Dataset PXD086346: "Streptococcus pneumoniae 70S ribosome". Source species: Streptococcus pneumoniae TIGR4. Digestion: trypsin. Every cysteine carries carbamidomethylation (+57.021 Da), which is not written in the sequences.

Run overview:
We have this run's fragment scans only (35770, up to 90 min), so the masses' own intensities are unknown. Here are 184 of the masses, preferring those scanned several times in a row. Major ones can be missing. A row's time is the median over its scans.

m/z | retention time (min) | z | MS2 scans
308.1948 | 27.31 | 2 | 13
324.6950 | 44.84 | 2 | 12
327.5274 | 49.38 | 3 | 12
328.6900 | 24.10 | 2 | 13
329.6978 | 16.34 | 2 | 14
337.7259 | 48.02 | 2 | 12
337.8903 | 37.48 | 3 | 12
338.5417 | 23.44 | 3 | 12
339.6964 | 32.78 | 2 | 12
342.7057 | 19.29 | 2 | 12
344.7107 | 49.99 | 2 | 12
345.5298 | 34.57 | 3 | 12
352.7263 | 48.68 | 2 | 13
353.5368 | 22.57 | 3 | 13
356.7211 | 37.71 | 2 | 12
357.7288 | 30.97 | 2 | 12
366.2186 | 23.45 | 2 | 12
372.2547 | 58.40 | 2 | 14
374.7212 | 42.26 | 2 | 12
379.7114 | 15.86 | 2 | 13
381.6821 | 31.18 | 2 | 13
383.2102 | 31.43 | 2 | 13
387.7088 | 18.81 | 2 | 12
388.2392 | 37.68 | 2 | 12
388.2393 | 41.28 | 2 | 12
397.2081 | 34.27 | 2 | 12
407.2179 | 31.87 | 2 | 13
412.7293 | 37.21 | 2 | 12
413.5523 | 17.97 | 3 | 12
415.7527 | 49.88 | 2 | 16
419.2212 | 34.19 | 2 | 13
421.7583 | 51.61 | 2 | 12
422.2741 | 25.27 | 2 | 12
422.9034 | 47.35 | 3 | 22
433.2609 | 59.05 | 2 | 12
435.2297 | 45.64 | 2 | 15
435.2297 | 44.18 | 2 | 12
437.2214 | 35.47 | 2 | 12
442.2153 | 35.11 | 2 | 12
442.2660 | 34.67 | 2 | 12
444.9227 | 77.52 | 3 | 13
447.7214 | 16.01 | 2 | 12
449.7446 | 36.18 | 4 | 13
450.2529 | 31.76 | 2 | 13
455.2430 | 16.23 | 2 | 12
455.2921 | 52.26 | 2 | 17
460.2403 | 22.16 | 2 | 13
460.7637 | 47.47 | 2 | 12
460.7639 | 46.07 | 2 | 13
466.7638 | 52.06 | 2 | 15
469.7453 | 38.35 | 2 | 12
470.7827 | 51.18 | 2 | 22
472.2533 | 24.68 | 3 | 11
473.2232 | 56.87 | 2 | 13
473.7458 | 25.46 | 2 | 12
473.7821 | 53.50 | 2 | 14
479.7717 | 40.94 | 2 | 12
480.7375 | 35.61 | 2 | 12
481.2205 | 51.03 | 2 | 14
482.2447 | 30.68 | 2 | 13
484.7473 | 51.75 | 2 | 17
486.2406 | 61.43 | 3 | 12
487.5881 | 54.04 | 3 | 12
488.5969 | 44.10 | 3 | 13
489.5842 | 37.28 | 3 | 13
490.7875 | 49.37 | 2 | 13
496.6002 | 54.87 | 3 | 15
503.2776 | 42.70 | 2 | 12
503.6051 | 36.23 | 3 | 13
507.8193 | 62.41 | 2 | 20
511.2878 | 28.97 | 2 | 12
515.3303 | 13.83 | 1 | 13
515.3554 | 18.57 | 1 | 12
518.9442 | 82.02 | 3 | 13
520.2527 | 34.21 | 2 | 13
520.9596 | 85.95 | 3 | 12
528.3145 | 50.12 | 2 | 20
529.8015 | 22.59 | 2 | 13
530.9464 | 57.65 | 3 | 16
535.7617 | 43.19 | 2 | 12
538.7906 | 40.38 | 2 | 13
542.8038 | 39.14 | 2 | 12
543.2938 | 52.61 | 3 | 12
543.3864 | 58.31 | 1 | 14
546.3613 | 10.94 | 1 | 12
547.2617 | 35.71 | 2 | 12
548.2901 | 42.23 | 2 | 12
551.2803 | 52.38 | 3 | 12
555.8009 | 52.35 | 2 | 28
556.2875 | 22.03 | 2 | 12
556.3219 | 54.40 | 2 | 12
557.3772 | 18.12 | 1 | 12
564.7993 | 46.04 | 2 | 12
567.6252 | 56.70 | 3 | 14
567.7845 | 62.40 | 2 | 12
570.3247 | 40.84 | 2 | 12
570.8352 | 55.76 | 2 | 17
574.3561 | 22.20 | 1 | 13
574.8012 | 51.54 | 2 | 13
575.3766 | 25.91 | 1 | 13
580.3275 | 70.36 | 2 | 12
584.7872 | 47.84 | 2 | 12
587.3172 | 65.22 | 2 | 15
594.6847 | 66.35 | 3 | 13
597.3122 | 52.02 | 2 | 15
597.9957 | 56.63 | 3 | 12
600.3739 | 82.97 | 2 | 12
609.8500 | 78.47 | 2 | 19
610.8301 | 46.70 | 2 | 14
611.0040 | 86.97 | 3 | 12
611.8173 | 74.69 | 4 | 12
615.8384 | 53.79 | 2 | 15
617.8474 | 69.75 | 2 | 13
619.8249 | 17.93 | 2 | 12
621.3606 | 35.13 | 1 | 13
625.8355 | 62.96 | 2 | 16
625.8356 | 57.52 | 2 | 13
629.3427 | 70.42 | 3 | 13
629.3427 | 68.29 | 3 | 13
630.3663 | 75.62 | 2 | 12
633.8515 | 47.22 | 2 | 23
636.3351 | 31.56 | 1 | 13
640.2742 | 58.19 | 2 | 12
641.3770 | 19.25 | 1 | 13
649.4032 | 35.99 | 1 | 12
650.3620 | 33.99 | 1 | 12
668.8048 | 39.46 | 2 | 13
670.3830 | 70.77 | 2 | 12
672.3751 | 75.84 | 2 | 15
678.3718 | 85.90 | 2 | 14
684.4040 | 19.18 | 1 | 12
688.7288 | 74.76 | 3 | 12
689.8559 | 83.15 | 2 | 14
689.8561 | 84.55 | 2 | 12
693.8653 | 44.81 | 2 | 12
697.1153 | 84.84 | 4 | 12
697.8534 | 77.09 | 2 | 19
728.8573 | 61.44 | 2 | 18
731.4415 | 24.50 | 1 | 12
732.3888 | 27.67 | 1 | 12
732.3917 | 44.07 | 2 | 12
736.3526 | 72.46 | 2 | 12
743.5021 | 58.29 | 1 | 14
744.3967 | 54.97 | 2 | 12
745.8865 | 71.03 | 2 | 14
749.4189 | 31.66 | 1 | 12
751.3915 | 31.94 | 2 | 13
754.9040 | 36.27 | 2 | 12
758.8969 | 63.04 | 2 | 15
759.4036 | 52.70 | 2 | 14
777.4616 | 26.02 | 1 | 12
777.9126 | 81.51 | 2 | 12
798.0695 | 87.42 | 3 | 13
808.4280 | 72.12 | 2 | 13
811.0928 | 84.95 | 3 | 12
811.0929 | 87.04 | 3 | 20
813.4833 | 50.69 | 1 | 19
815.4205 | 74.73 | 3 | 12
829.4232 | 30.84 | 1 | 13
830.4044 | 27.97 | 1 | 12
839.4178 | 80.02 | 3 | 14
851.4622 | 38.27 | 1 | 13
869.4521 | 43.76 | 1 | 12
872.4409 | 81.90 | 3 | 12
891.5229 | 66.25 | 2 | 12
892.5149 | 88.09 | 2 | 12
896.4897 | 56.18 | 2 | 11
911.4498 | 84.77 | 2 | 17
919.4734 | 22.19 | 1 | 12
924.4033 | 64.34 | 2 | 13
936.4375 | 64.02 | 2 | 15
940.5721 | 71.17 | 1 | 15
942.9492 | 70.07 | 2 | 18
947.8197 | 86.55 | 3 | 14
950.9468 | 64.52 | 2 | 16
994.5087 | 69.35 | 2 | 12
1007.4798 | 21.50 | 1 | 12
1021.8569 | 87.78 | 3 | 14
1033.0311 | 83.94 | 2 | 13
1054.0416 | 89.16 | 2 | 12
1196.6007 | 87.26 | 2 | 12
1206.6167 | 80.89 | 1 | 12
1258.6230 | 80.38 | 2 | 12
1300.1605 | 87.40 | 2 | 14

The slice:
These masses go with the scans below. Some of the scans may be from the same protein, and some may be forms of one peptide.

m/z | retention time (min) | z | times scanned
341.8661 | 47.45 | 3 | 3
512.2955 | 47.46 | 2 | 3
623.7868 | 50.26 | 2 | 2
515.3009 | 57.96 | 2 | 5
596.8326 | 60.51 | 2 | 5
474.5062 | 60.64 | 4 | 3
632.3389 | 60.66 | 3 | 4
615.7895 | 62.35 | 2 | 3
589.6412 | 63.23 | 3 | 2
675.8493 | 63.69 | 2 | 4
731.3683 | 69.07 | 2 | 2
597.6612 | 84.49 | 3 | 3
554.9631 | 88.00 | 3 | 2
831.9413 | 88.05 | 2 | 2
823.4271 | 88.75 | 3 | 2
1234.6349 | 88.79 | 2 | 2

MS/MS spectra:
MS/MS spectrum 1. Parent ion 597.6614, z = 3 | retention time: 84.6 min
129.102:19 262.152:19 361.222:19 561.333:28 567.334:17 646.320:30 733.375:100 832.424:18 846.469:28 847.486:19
Candidate sequences:
  KSDAMLVSLIGDSIVSR	probable, 90%
Protein: Capsular polysaccharide biosynthesis protein Cps4F (cps4F, A0A0H2UNL7)
Assignments:
| m/z | ion |
|---|---|
| 262.15 | y2 |
| 361.22 | y3 |
| 561.33 | y5 |
| 646.32 | b6 |
| 733.38 | y7 |
| 832.42 | b8 |
| 846.47 | y8 |

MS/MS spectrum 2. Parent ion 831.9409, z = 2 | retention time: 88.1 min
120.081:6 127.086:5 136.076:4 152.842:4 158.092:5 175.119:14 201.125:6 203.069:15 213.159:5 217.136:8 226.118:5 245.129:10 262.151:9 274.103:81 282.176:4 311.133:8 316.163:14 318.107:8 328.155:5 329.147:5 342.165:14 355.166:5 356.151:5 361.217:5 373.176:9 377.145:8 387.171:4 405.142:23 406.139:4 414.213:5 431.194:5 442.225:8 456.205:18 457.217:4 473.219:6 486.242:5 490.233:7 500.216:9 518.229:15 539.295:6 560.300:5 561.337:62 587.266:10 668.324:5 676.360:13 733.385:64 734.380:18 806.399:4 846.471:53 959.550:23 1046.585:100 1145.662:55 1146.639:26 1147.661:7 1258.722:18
Compared with scan 1, this peptide measures about 128.10 Da lighter. Recurring here: that scan's y2, y3, y5, y7 and y8. Shifted by that mass: that scan's b6 to 518.23 (b5 here).
Candidate sequences:
  SDAMLVSLIGDSIVSR	secure, 99%
Protein: Capsular polysaccharide biosynthesis protein Cps4F (cps4F, A0A0H2UNL7)
Assignments:
| m/z | ion |
|---|---|
| 158.09 | y1-NH3 |
| 175.12 | y1 |
| 201.13 | internal-SL |
| 203.07 | b2 |
| 213.16 | internal-LV |
| 245.13 | y2-NH3 |
| 262.15 | y2 |
| 274.10 | b3 |
| 361.22 | y3 |
| 405.14 | b4 |
| 431.19 | internal-DAML |
| 490.23 | a5 |
| 500.22 | b5-H2O |
| 518.23 | b5 |
| 561.34 | y5 |
| 676.36 | y6 |
| 733.39 | y7 |
| 846.47 | y8 |
| 959.55 | y9 |
| 1046.59 | y10 |
| 1145.66 | y11 |
| 1258.72 | y12 |

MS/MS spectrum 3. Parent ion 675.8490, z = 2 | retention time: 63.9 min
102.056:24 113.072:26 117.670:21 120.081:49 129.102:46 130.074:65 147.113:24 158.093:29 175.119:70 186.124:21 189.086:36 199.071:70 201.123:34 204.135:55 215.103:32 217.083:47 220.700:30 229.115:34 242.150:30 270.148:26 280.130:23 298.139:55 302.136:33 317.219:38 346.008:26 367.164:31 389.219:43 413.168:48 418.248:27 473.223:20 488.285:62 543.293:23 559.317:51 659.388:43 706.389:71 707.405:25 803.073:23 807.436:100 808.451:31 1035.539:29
Candidate sequences:
  ESVDLTFAGNIGK	secure, 99%
Protein: Capsular polysaccharide biosynthesis protein Cps4F (cps4F, A0A0H2UNL7)
Assignments:
| m/z | ion |
|---|---|
| 102.06 | a1 |
| 120.08 | F immonium |
| 129.10 | y1-H2O |
| 147.11 | y1 |
| 186.12 | y2-H2O |
| 189.09 | a2 |
| 199.07 | b2-H2O |
| 204.14 | y2 |
| 215.10 | internal-VD |
| 217.08 | b2 |
| 298.14 | b3-H2O |
| 302.14 | internal-SVD |
| 317.22 | y3 |
| 413.17 | b4-H2O |
| 488.29 | y5 |
| 559.32 | y6 |
| 706.39 | y7 |
| 807.44 | y8 |
| 1035.54 | y10 |

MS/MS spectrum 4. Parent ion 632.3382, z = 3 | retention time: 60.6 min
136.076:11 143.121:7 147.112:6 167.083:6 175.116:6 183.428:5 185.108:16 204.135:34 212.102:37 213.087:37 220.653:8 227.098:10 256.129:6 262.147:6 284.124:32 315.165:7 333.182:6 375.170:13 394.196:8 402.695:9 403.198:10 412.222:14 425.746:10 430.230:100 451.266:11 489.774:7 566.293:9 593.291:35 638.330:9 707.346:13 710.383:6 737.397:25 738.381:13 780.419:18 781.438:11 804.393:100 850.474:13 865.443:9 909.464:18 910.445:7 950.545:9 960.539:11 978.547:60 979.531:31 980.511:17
Candidate sequences:
  KGHEVSVLAGIPNYPEGK	secure, 99%
Protein: Capsular polysaccharide biosynthesis protein Cps4F (cps4F, A0A0H2UNL7)
Assignments:
| m/z | ion |
|---|---|
| 136.08 | Y immonium |
| 147.11 | y1 |
| 204.14 | y2 |
| 212.10 | internal-PN |
| 284.12 | internal-PEG |
| 315.17 | y3-H2O |
| 333.18 | y3 |
| 375.17 | internal-PNY |
| 402.70 | y7 2+ |
| 412.22 | y4-H2O |
| 425.75 | b8 2+ |
| 430.23 | y4 |
| 489.77 | b10 2+ |
| 593.29 | y5 |
| 638.33 | b6 |
| 707.35 | y6 |
| 737.40 | b7 |
| 804.39 | y7 |
| 850.47 | b8 |
| 950.55 | a10 |
| 960.54 | b10-H2O |
| 978.55 | b10 |

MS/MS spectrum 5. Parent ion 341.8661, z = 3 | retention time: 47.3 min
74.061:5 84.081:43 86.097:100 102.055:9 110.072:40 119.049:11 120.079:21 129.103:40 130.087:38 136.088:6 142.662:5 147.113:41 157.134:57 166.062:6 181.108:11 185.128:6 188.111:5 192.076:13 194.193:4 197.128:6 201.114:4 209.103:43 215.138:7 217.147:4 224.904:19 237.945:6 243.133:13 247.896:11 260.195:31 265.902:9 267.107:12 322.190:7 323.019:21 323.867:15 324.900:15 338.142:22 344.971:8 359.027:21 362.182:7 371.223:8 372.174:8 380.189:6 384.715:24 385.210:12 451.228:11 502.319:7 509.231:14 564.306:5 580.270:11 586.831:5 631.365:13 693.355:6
Candidate sequences:
  ALAHELELK	secure, 99%
Protein: Capsular polysaccharide biosynthesis protein Cps4F (cps4F, A0A0H2UNL7)
Assignments:
| m/z | ion |
|---|---|
| 74.06 | y1 2+ |
| 84.08 | K-NH3 immonium |
| 86.10 | L/I immonium |
| 102.06 | E immonium |
| 110.07 | H immonium |
| 129.10 | y1-H2O |
| 130.09 | y1-NH3 |
| 147.11 | y1 |
| 157.13 | a2 |
| 181.11 | internal-AH-CO |
| 185.13 | b2 |
| 188.11 | b4-H2O 2+ |
| 209.10 | internal-AH |
| 215.14 | internal-EL-CO |
| 243.13 | internal-EL |
| 260.20 | y2 |
| 267.11 | internal-HE |
| 362.18 | internal-HEL-H2O |
| 372.17 | internal-ELE |
| 380.19 | internal-HEL |
| 384.72 | y6 2+ |
| 451.23 | internal-LAHE |
| 502.32 | y4 |
| 509.23 | internal-HELE |
| 631.37 | y5 |

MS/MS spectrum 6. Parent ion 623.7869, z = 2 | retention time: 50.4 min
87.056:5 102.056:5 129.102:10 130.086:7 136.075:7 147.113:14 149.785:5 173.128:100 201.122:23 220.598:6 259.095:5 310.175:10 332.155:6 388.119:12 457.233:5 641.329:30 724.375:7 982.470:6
Candidate sequences:
  SLEEM[+15.9949]PSFYK	probable, 90%
Protein: Capsular polysaccharide biosynthesis protein Cps4F (cps4F, A0A0H2UNL7)
Assignments:
| m/z | ion |
|---|---|
| 102.06 | E immonium |
| 129.10 | y1-H2O |
| 130.09 | y1-NH3 |
| 136.08 | Y immonium |
| 147.11 | y1 |
| 173.13 | a2 |
| 201.12 | b2 |
| 310.18 | y2 |
| 641.33 | y5 |

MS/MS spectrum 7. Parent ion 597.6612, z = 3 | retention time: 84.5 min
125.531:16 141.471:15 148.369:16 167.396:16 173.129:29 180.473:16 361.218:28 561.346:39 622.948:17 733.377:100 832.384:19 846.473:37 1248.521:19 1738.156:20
Same precursor as scan 1 and at about the same time. Recurring here: that scan's y3, y5, y7 and y8.
Candidate sequences:
  KSDAMLVSLIGDSIVSR	probable, 90%
Protein: Capsular polysaccharide biosynthesis protein Cps4F (cps4F, A0A0H2UNL7)
Assignments:
| m/z | ion |
|---|---|
| 361.22 | y3 |
| 561.35 | y5 |
| 733.38 | y7 |
| 846.47 | y8 |

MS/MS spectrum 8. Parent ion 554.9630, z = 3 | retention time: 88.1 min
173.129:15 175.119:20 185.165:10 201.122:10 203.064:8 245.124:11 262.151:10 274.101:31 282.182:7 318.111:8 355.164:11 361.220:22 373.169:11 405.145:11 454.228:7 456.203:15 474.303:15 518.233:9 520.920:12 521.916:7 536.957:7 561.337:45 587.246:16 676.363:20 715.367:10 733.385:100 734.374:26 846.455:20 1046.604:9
Same neutral mass as scan 2, in a different charge state and at about the same time. The peaks in common include scan 2's b4, b5, y1, y2, y3, y5, y6 and y7.
Candidate sequences:
  SDAMLVSLIGDSIVSR	secure, 99%
Protein: Capsular polysaccharide biosynthesis protein Cps4F (cps4F, A0A0H2UNL7)
Assignments:
| m/z | ion |
|---|---|
| 173.13 | internal-SL-CO |
| 175.12 | y1 |
| 201.12 | internal-SL |
| 203.06 | b2 |
| 245.12 | y2-NH3 |
| 262.15 | y2 |
| 274.10 | b3 |
| 318.11 | internal-DAM |
| 361.22 | y3 |
| 373.17 | internal-IGDS |
| 405.15 | b4 |
| 474.30 | y4 |
| 518.23 | b5 |
| 561.34 | y5 |
| 676.36 | y6 |
| 715.37 | y7-H2O |
| 733.39 | y7 |

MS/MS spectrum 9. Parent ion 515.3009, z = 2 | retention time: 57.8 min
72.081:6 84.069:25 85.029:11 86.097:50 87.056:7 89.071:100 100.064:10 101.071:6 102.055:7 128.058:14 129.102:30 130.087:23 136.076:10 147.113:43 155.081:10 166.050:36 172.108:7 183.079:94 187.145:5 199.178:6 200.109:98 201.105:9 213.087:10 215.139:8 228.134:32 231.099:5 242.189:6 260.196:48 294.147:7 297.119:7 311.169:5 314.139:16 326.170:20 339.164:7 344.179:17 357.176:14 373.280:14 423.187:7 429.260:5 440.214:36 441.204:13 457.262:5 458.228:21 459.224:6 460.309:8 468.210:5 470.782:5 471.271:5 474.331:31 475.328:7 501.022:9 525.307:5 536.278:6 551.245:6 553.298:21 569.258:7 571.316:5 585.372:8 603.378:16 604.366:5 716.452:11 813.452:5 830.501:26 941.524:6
Candidate sequences:
  AQNLETILK	secure, 99%
Protein: Capsular polysaccharide biosynthesis protein Cps4F (cps4F, A0A0H2UNL7)
Assignments:
| m/z | ion |
|---|---|
| 86.10 | L/I immonium |
| 87.06 | N immonium |
| 101.07 | Q immonium |
| 102.06 | E immonium |
| 129.10 | y1-H2O |
| 130.09 | y1-NH3 |
| 147.11 | y1 |
| 172.11 | a2 |
| 183.08 | b2-NH3 |
| 242.19 | y2-H2O |
| 260.20 | y2 |
| 297.12 | b3-NH3 |
| 326.17 | internal-LET-H2O |
| 339.16 | internal-NLE-H2O |
| 344.18 | internal-LET |
| 357.18 | internal-NLE |
| 373.28 | y3 |
| 458.23 | internal-NLET |
| 470.78 | y8-H2O 2+ |
| 471.27 | y8-NH3 2+ |
| 474.33 | y4 |
| 585.37 | y5-H2O |
| 603.38 | y5 |
| 716.45 | y6 |
| 830.50 | y7 |
| 941.52 | y8-NH3 |

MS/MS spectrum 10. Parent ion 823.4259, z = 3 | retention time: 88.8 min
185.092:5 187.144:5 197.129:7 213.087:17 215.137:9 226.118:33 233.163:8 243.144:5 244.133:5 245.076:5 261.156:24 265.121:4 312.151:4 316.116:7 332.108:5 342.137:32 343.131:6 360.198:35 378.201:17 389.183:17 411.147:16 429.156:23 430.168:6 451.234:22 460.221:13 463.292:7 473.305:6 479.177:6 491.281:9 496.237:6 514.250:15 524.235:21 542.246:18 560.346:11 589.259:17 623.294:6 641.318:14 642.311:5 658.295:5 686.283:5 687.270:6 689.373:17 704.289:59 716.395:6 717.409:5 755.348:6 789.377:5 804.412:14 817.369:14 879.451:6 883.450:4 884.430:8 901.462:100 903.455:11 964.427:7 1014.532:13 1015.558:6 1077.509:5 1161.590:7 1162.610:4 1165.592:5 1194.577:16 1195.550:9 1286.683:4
Candidate sequences:
  ITYLPQYAEDLFIPDESIVNK	secure, 99%
Protein: Capsular polysaccharide biosynthesis protein Cps4F (cps4F, A0A0H2UNL7)
Assignments:
| m/z | ion |
|---|---|
| 185.09 | internal-PD-CO |
| 187.14 | a2 |
| 197.13 | b2-H2O |
| 213.09 | internal-PD |
| 215.14 | b2 |
| 226.12 | internal-PQ |
| 243.14 | y2-H2O |
| 244.13 | y2-NH3 |
| 245.08 | internal-ED |
| 261.16 | y2 |
| 316.12 | internal-AED |
| 332.11 | internal-DES |
| 360.20 | b3-H2O |
| 378.20 | b3 |
| 389.18 | internal-PQY |
| 451.23 | y8 2+ |
| 463.29 | a4 |
| 473.31 | y4 |
| 479.18 | internal-YAED |
| 491.28 | b4 |
| 542.25 | internal-PDESI |
| 560.35 | y5 |
| 589.26 | internal-PQYAE |
| 689.37 | y6 |
| 704.29 | internal-PQYAED |
| 716.40 | b6 |
| 804.41 | y7 |
| 879.45 | b7 |
| 883.45 | y8-H2O |
| 884.43 | y8-NH3 |
| 901.46 | y8 |
| 1014.53 | y9 |
| 1194.58 | b10 |

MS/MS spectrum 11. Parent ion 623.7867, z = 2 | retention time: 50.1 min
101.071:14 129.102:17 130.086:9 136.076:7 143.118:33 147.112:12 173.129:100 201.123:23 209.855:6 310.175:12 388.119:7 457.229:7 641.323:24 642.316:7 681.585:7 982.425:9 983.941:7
The same precursor as scan 6 and at about the same time. Shared peaks include that scan's b2, y1, y2 and y5.
Candidate sequences:
  SLEEM[+15.9949]PSFYK	probable, 90%
Protein: Capsular polysaccharide biosynthesis protein Cps4F (cps4F, A0A0H2UNL7)
Assignments:
| m/z | ion |
|---|---|
| 129.10 | y1-H2O |
| 130.09 | y1-NH3 |
| 136.08 | Y immonium |
| 147.11 | y1 |
| 173.13 | a2 |
| 201.12 | b2 |
| 310.18 | y2 |
| 641.32 | y5 |

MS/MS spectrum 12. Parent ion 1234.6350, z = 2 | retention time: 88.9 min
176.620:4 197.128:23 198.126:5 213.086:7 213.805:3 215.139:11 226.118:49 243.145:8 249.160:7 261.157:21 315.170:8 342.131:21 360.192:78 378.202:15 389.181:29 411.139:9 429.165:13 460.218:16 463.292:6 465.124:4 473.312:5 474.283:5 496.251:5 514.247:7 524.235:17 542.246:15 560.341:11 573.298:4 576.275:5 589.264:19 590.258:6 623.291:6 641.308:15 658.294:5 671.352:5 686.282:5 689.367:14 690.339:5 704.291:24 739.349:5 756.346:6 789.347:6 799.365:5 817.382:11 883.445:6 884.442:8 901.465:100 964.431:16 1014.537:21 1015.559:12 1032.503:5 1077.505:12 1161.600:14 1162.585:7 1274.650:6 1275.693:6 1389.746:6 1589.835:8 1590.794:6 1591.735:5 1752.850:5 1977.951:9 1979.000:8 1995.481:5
The same neutral mass as scan 10, in a different charge state and at about the same time. Shared peaks include that scan's b2, b3, y2, y4, y5, y8 and y9.
Candidate sequences:
  ITYLPQYAEDLFIPDESIVNK	secure, 99%
Protein: Capsular polysaccharide biosynthesis protein Cps4F (cps4F, A0A0H2UNL7)
Assignments:
| m/z | ion |
|---|---|
| 197.13 | b2-H2O |
| 213.09 | internal-PD |
| 215.14 | b2 |
| 226.12 | internal-PQ |
| 243.15 | y2-H2O |
| 261.16 | y2 |
| 342.13 | internal-PDE |
| 360.19 | b3-H2O |
| 378.20 | b3 |
| 389.18 | internal-PQY |
| 429.17 | internal-PDES |
| 460.22 | internal-PQYA |
| 473.31 | y4 |
| 542.25 | internal-PDESI |
| 560.34 | y5 |
| 589.26 | internal-PQYAE |
| 704.29 | internal-PQYAED |
| 883.45 | y8-H2O |
| 884.44 | y8-NH3 |
| 901.47 | y8 |
| 1014.54 | y9 |
| 1161.60 | y10 |
| 1389.75 | y12 |
| 1589.84 | y14 |
| 1752.85 | y15 |
| 1977.95 | y17 |

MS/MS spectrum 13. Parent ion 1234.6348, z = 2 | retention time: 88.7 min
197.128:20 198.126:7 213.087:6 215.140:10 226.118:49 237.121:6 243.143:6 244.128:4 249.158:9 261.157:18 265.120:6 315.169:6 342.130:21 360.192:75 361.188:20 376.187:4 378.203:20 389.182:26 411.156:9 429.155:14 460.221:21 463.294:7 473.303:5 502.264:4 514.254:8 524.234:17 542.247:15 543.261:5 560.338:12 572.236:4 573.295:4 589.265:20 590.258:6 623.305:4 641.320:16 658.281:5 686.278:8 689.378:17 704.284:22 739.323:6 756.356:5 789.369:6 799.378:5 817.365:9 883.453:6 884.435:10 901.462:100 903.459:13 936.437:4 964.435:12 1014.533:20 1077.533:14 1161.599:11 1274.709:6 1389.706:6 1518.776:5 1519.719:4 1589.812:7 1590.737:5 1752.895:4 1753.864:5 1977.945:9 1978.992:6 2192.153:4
Same precursor as scan 12 and at about the same time. Recurring here: that scan's y2, y4, y5, y8, y9, y10, y14 and y17.
Candidate sequences:
  ITYLPQYAEDLFIPDESIVNK	secure, 99%
Protein: Capsular polysaccharide biosynthesis protein Cps4F (cps4F, A0A0H2UNL7)
Assignments:
| m/z | ion |
|---|---|
| 197.13 | b2-H2O |
| 198.13 | internal-PQ-CO |
| 213.09 | internal-PD |
| 215.14 | b2 |
| 226.12 | internal-PQ |
| 237.12 | internal-TY-CO |
| 243.14 | y2-H2O |
| 244.13 | y2-NH3 |
| 261.16 | y2 |
| 265.12 | internal-TY |
| 342.13 | internal-PDE |
| 360.19 | b3-H2O |
| 376.19 | internal-DLF |
| 378.20 | b3 |
| 389.18 | internal-PQY |
| 460.22 | internal-PQYA |
| 473.30 | y4 |
| 502.26 | internal-YLPQ |
| 542.25 | internal-PDESI |
| 560.34 | y5 |
| 589.27 | internal-PQYAE |
| 689.38 | y6 |
| 704.28 | internal-PQYAED |
| 883.45 | y8-H2O |
| 884.44 | y8-NH3 |
| 901.46 | y8 |
| 1014.53 | y9 |
| 1161.60 | y10 |
| 1274.71 | y11 |
| 1389.71 | y12 |
| 1518.78 | y13 |
| 1589.81 | y14 |
| 1752.90 | y15 |
| 1977.95 | y17 |

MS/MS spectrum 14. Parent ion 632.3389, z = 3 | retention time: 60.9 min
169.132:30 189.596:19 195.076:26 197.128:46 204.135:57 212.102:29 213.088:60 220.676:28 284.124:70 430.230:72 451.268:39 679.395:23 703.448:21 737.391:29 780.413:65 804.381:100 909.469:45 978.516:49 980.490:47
Same precursor as scan 4 and at about the same time. Recurring here: scan 4's b7, y2, y4 and y7.
Candidate sequences:
  KGHEVSVLAGIPNYPEGK	uncertain, 60%
Protein: Capsular polysaccharide biosynthesis protein Cps4F (cps4F, A0A0H2UNL7), if the peptide is right
Assignments:
| m/z | ion |
|---|---|
| 204.14 | y2 |
| 284.12 | internal-PEG |
| 430.23 | y4 |
| 737.39 | b7 |
| 804.38 | y7 |

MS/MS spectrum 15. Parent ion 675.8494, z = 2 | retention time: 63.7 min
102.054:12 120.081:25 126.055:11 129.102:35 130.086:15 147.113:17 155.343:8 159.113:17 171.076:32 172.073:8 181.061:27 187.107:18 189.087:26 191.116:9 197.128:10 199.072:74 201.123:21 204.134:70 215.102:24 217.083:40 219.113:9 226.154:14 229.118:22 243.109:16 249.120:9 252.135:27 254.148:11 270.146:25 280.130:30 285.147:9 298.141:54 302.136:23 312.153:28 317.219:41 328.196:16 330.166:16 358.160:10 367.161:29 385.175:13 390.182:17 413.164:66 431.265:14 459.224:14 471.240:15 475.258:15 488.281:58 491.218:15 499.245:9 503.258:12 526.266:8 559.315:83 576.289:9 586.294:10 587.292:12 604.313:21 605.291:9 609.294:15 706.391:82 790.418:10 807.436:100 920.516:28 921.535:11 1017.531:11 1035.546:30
The same precursor as scan 3 and at about the same time. Shared peaks include scan 3's y1, y2, y3, y5, y6, y7, y8 and y10.
Candidate sequences:
  ESVDLTFAGNIGK	secure, 99%
Protein: Capsular polysaccharide biosynthesis protein Cps4F (cps4F, A0A0H2UNL7)
Assignments:
| m/z | ion |
|---|---|
| 102.05 | a1 |
| 120.08 | F immonium |
| 129.10 | y1-H2O |
| 130.09 | y1-NH3 |
| 147.11 | y1 |
| 172.07 | internal-GN |
| 187.11 | y2-NH3 |
| 189.09 | a2 |
| 191.12 | internal-FA-CO |
| 199.07 | b2-H2O |
| 201.12 | internal-DL-CO |
| 204.13 | y2 |
| 215.10 | internal-VD |
| 217.08 | b2 |
| 219.11 | internal-FA |
| 229.12 | internal-DL |
| 243.11 | internal-AGN |
| 298.14 | b3-H2O |
| 302.14 | internal-SVD |
| 312.15 | internal-DLT-H2O |
| 317.22 | y3 |
| 330.17 | internal-DLT |
| 413.16 | b4-H2O |
| 431.27 | y4 |
| 488.28 | y5 |
| 559.32 | y6 |
| 706.39 | y7 |
| 790.42 | y8-NH3 |
| 807.44 | y8 |
| 920.52 | y9 |
| 1017.53 | y10-H2O |
| 1035.55 | y10 |

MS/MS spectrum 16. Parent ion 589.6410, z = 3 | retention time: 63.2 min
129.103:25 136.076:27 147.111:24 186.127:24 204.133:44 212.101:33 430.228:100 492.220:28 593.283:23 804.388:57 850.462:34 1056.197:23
Compared with scan 4, the neutral mass is about 128.09 Da lighter. Shared peaks include that scan's y1, y2, y4, y5 and y7.
Candidate sequences:
  GHEVSVLAGIPNYPEGK	probable, 90%
Protein: Capsular polysaccharide biosynthesis protein Cps4F (cps4F, A0A0H2UNL7)
Assignments:
| m/z | ion |
|---|---|
| 129.10 | y1-H2O |
| 136.08 | Y immonium |
| 147.11 | y1 |
| 204.13 | y2 |
| 212.10 | b4 2+ |
| 430.23 | y4 |
| 492.22 | b5-H2O |
| 593.28 | y5 |
| 804.39 | y7 |

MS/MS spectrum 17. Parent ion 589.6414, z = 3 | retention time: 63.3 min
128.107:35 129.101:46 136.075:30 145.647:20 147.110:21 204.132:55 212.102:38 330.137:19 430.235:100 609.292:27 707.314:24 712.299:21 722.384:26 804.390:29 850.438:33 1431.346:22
The same precursor as scan 16 and at about the same time. The peaks in common include scan 16's b4 2+, y1, y2, y4 and y7.
Candidate sequences:
  GHEVSVLAGIPNYPEGK	secure, 99%
Protein: Capsular polysaccharide biosynthesis protein Cps4F (cps4F, A0A0H2UNL7)
Assignments:
| m/z | ion |
|---|---|
| 129.10 | y1-H2O |
| 136.08 | Y immonium |
| 147.11 | y1 |
| 204.13 | y2 |
| 212.10 | b4 2+ |
| 430.24 | y4 |
| 609.29 | b6 |
| 722.38 | b7 |
| 804.39 | y7 |
| 850.44 | b9 |

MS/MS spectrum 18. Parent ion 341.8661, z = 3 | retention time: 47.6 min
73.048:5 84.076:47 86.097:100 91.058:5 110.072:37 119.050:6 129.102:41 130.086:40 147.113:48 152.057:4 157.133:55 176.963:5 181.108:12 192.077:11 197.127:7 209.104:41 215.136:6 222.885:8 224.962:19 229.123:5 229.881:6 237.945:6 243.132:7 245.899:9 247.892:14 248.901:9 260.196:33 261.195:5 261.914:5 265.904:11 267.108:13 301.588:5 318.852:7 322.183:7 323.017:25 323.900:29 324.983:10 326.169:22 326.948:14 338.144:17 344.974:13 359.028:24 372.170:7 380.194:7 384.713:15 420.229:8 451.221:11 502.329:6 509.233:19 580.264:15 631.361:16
Same precursor as scan 5 and at about the same time. The peaks in common include scan 5's y1, y2, y4, y5 and y6 2+.
Candidate sequences:
  ALAHELELK	secure, 99%
Protein: Capsular polysaccharide biosynthesis protein Cps4F (cps4F, A0A0H2UNL7)
Assignments:
| m/z | ion |
|---|---|
| 86.10 | L/I immonium |
| 110.07 | H immonium |
| 129.10 | y1-H2O |
| 130.09 | y1-NH3 |
| 147.11 | y1 |
| 157.13 | a2 |
| 181.11 | internal-AH-CO |
| 209.10 | internal-AH |
| 215.14 | internal-EL-CO |
| 243.13 | internal-EL |
| 260.20 | y2 |
| 267.11 | internal-HE |
| 322.18 | internal-LAH |
| 338.14 | internal-AHE |
| 384.71 | y6 2+ |
| 420.23 | y7 2+ |
| 502.33 | y4 |
| 509.23 | internal-HELE |
| 631.36 | y5 |

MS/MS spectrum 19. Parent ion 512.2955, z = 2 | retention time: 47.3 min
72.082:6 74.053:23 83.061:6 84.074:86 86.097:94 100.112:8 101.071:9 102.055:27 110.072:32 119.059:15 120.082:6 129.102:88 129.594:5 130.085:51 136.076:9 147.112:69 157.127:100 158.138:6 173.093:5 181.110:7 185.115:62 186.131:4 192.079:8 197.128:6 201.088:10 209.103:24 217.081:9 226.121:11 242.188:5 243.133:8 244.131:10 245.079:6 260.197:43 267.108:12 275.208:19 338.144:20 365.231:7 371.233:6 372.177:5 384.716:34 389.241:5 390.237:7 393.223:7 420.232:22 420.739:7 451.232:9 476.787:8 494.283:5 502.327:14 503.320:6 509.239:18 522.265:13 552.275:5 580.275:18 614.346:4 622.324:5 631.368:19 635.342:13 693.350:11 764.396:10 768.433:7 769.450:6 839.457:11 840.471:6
Same neutral mass as scan 5, in a different charge state and at about the same time. Shared peaks include that scan's y1, y2, y4, y5 and y6 2+.
Candidate sequences:
  ALAHELELK	secure, 99%
Protein: Capsular polysaccharide biosynthesis protein Cps4F (cps4F, A0A0H2UNL7)
Assignments:
| m/z | ion |
|---|---|
| 86.10 | L/I immonium |
| 102.06 | E immonium |
| 110.07 | H immonium |
| 129.10 | y1-H2O |
| 130.09 | y1-NH3 |
| 147.11 | y1 |
| 242.19 | y2-H2O |
| 260.20 | y2 |
| 338.14 | internal-AHE |
| 365.23 | a4 |
| 371.23 | y3-H2O |
| 372.18 | internal-ELE |
| 384.72 | y6 2+ |
| 389.24 | y3 |
| 393.22 | b4 |
| 420.23 | y7 2+ |
| 451.23 | internal-LAHE |
| 502.33 | y4 |
| 522.27 | b5 |
| 614.35 | y5-NH3 |
| 631.37 | y5 |
| 635.34 | b6 |
| 764.40 | b7 |
| 768.43 | y6 |
| 839.46 | y7 |

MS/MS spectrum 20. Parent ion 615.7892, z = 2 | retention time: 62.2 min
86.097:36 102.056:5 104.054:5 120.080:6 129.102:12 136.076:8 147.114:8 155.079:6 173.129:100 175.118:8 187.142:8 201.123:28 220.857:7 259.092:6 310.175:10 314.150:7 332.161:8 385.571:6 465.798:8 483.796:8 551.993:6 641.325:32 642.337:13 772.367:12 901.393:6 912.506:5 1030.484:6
Against scan 11, the neutral mass is about 15.99 Da lighter. Shared peaks include that scan's b2, y1, y2 and y5.
Candidate sequences:
  SLEEMPSFYK	secure, 99%
Protein: Capsular polysaccharide biosynthesis protein Cps4F (cps4F, A0A0H2UNL7)
Assignments:
| m/z | ion |
|---|---|
| 86.10 | L/I immonium |
| 102.06 | E immonium |
| 104.05 | M immonium |
| 120.08 | F immonium |
| 129.10 | y1-H2O |
| 136.08 | Y immonium |
| 147.11 | y1 |
| 173.13 | a2 |
| 201.12 | b2 |
| 259.09 | internal-EE |
| 310.18 | y2 |
| 314.15 | internal-PSF-H2O |
| 332.16 | internal-PSF |
| 641.33 | y5 |
| 772.37 | y6 |

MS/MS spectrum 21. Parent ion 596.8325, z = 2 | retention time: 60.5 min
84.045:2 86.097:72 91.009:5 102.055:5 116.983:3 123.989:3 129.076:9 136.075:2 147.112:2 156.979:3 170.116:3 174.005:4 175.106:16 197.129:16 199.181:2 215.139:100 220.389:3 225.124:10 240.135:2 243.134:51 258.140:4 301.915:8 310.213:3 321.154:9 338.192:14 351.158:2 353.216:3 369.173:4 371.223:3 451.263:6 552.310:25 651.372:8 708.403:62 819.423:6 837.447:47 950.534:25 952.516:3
Candidate sequences:
  EIIEGVTIYR	secure, 99%
Protein: Capsular polysaccharide biosynthesis protein Cps4F (cps4F, A0A0H2UNL7)
Assignments:
| m/z | ion |
|---|---|
| 84.05 | E-H2O immonium |
| 86.10 | L/I immonium |
| 102.06 | a1 |
| 136.08 | Y immonium |
| 215.14 | a2 |
| 225.12 | b2-H2O |
| 243.13 | b2 |
| 321.15 | y2-NH3 |
| 451.26 | y3 |
| 552.31 | y4 |
| 651.37 | y5 |
| 708.40 | y6 |
| 819.42 | y7-H2O |
| 837.45 | y7 |
| 950.53 | y8 |

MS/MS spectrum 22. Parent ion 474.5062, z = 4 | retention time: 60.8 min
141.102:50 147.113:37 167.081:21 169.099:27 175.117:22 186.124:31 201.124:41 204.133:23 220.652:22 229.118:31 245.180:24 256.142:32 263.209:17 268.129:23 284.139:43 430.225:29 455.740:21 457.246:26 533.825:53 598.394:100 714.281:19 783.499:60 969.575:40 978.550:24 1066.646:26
The same neutral mass as scan 4, at another charge and at about the same time. Shared peaks include that scan's b10, y1, y2 and y4.
Candidate sequences:
  KGHEVSVLAGIPNYPEGK	probable, 90%
Protein: Capsular polysaccharide biosynthesis protein Cps4F (cps4F, A0A0H2UNL7)
Assignments:
| m/z | ion |
|---|---|
| 147.11 | y1 |
| 169.10 | b2-NH3 |
| 186.12 | b2 |
| 204.13 | y2 |
| 430.23 | y4 |
| 978.55 | b10 |

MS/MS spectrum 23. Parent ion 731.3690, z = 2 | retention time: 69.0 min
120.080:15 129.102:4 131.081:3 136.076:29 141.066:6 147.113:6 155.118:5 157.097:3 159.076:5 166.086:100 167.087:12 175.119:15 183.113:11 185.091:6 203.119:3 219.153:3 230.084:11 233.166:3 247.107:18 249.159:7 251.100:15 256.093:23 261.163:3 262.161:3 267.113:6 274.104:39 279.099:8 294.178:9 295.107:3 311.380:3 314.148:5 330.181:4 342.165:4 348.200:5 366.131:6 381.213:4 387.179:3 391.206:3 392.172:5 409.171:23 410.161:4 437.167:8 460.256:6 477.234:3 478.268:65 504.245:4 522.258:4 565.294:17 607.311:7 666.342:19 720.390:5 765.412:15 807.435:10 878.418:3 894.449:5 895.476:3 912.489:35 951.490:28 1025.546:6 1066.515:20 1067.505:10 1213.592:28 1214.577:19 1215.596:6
Candidate sequences:
  ASDYIFVTSPSFK	secure, 99%
Protein: Capsular polysaccharide biosynthesis protein Cps4F (cps4F, A0A0H2UNL7)
Assignments:
| m/z | ion |
|---|---|
| 120.08 | F immonium |
| 129.10 | y1-H2O |
| 131.08 | a2 |
| 136.08 | Y immonium |
| 141.07 | b2-H2O |
| 147.11 | y1 |
| 159.08 | b2 |
| 256.09 | b3-H2O |
| 274.10 | b3 |
| 294.18 | y2 |
| 366.13 | internal-SDY |
| 381.21 | y3 |
| 409.17 | a4 |
| 437.17 | b4 |
| 460.26 | y4-H2O |
| 478.27 | y4 |
| 565.29 | y5 |
| 666.34 | y6 |
| 765.41 | y7 |
| 912.49 | y8 |
Likely interfering peptide: VM[+15.9949]FDGSSIEGFVR (2+, m/z 730.35): y1 175.12, y7 807.44, y9 951.49, y10 1066.52, y11 1213.59

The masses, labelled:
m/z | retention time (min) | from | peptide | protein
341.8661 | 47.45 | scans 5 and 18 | ALAHELELK | cps4F
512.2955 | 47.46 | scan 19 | ALAHELELK | cps4F
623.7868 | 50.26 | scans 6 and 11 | SLEEM[+15.9949]PSFYK | cps4F
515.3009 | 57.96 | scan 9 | AQNLETILK | cps4F
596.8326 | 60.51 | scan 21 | EIIEGVTIYR | cps4F
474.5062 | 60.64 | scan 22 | KGHEVSVLAGIPNYPEGK | cps4F
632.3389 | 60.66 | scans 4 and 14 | KGHEVSVLAGIPNYPEGK | cps4F
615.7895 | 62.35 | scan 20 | SLEEMPSFYK | cps4F
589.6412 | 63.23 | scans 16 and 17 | GHEVSVLAGIPNYPEGK | cps4F
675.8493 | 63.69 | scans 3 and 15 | ESVDLTFAGNIGK | cps4F
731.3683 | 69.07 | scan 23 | ASDYIFVTSPSFK | cps4F
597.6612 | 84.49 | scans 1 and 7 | KSDAMLVSLIGDSIVSR | cps4F
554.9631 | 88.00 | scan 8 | SDAMLVSLIGDSIVSR | cps4F
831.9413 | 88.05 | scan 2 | SDAMLVSLIGDSIVSR | cps4F
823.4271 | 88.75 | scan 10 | ITYLPQYAEDLFIPDESIVNK | cps4F
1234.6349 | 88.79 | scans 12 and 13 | ITYLPQYAEDLFIPDESIVNK | cps4F

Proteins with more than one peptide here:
- Scans 1, 2, 3, 4, 5, 6, 7, 8, 9, 10, 11, 12, 13, 15, 16, 17, 18, 19, 20, 21, 22 and 23: 11 peptides of Capsular polysaccharide biosynthesis protein Cps4F (cps4F, A0A0H2UNL7). These scans cover residues 27-44, 57-66, 172-184, 198-240, 271-279 and 288-314 of its 409 residues. Scan 14 may belong here too.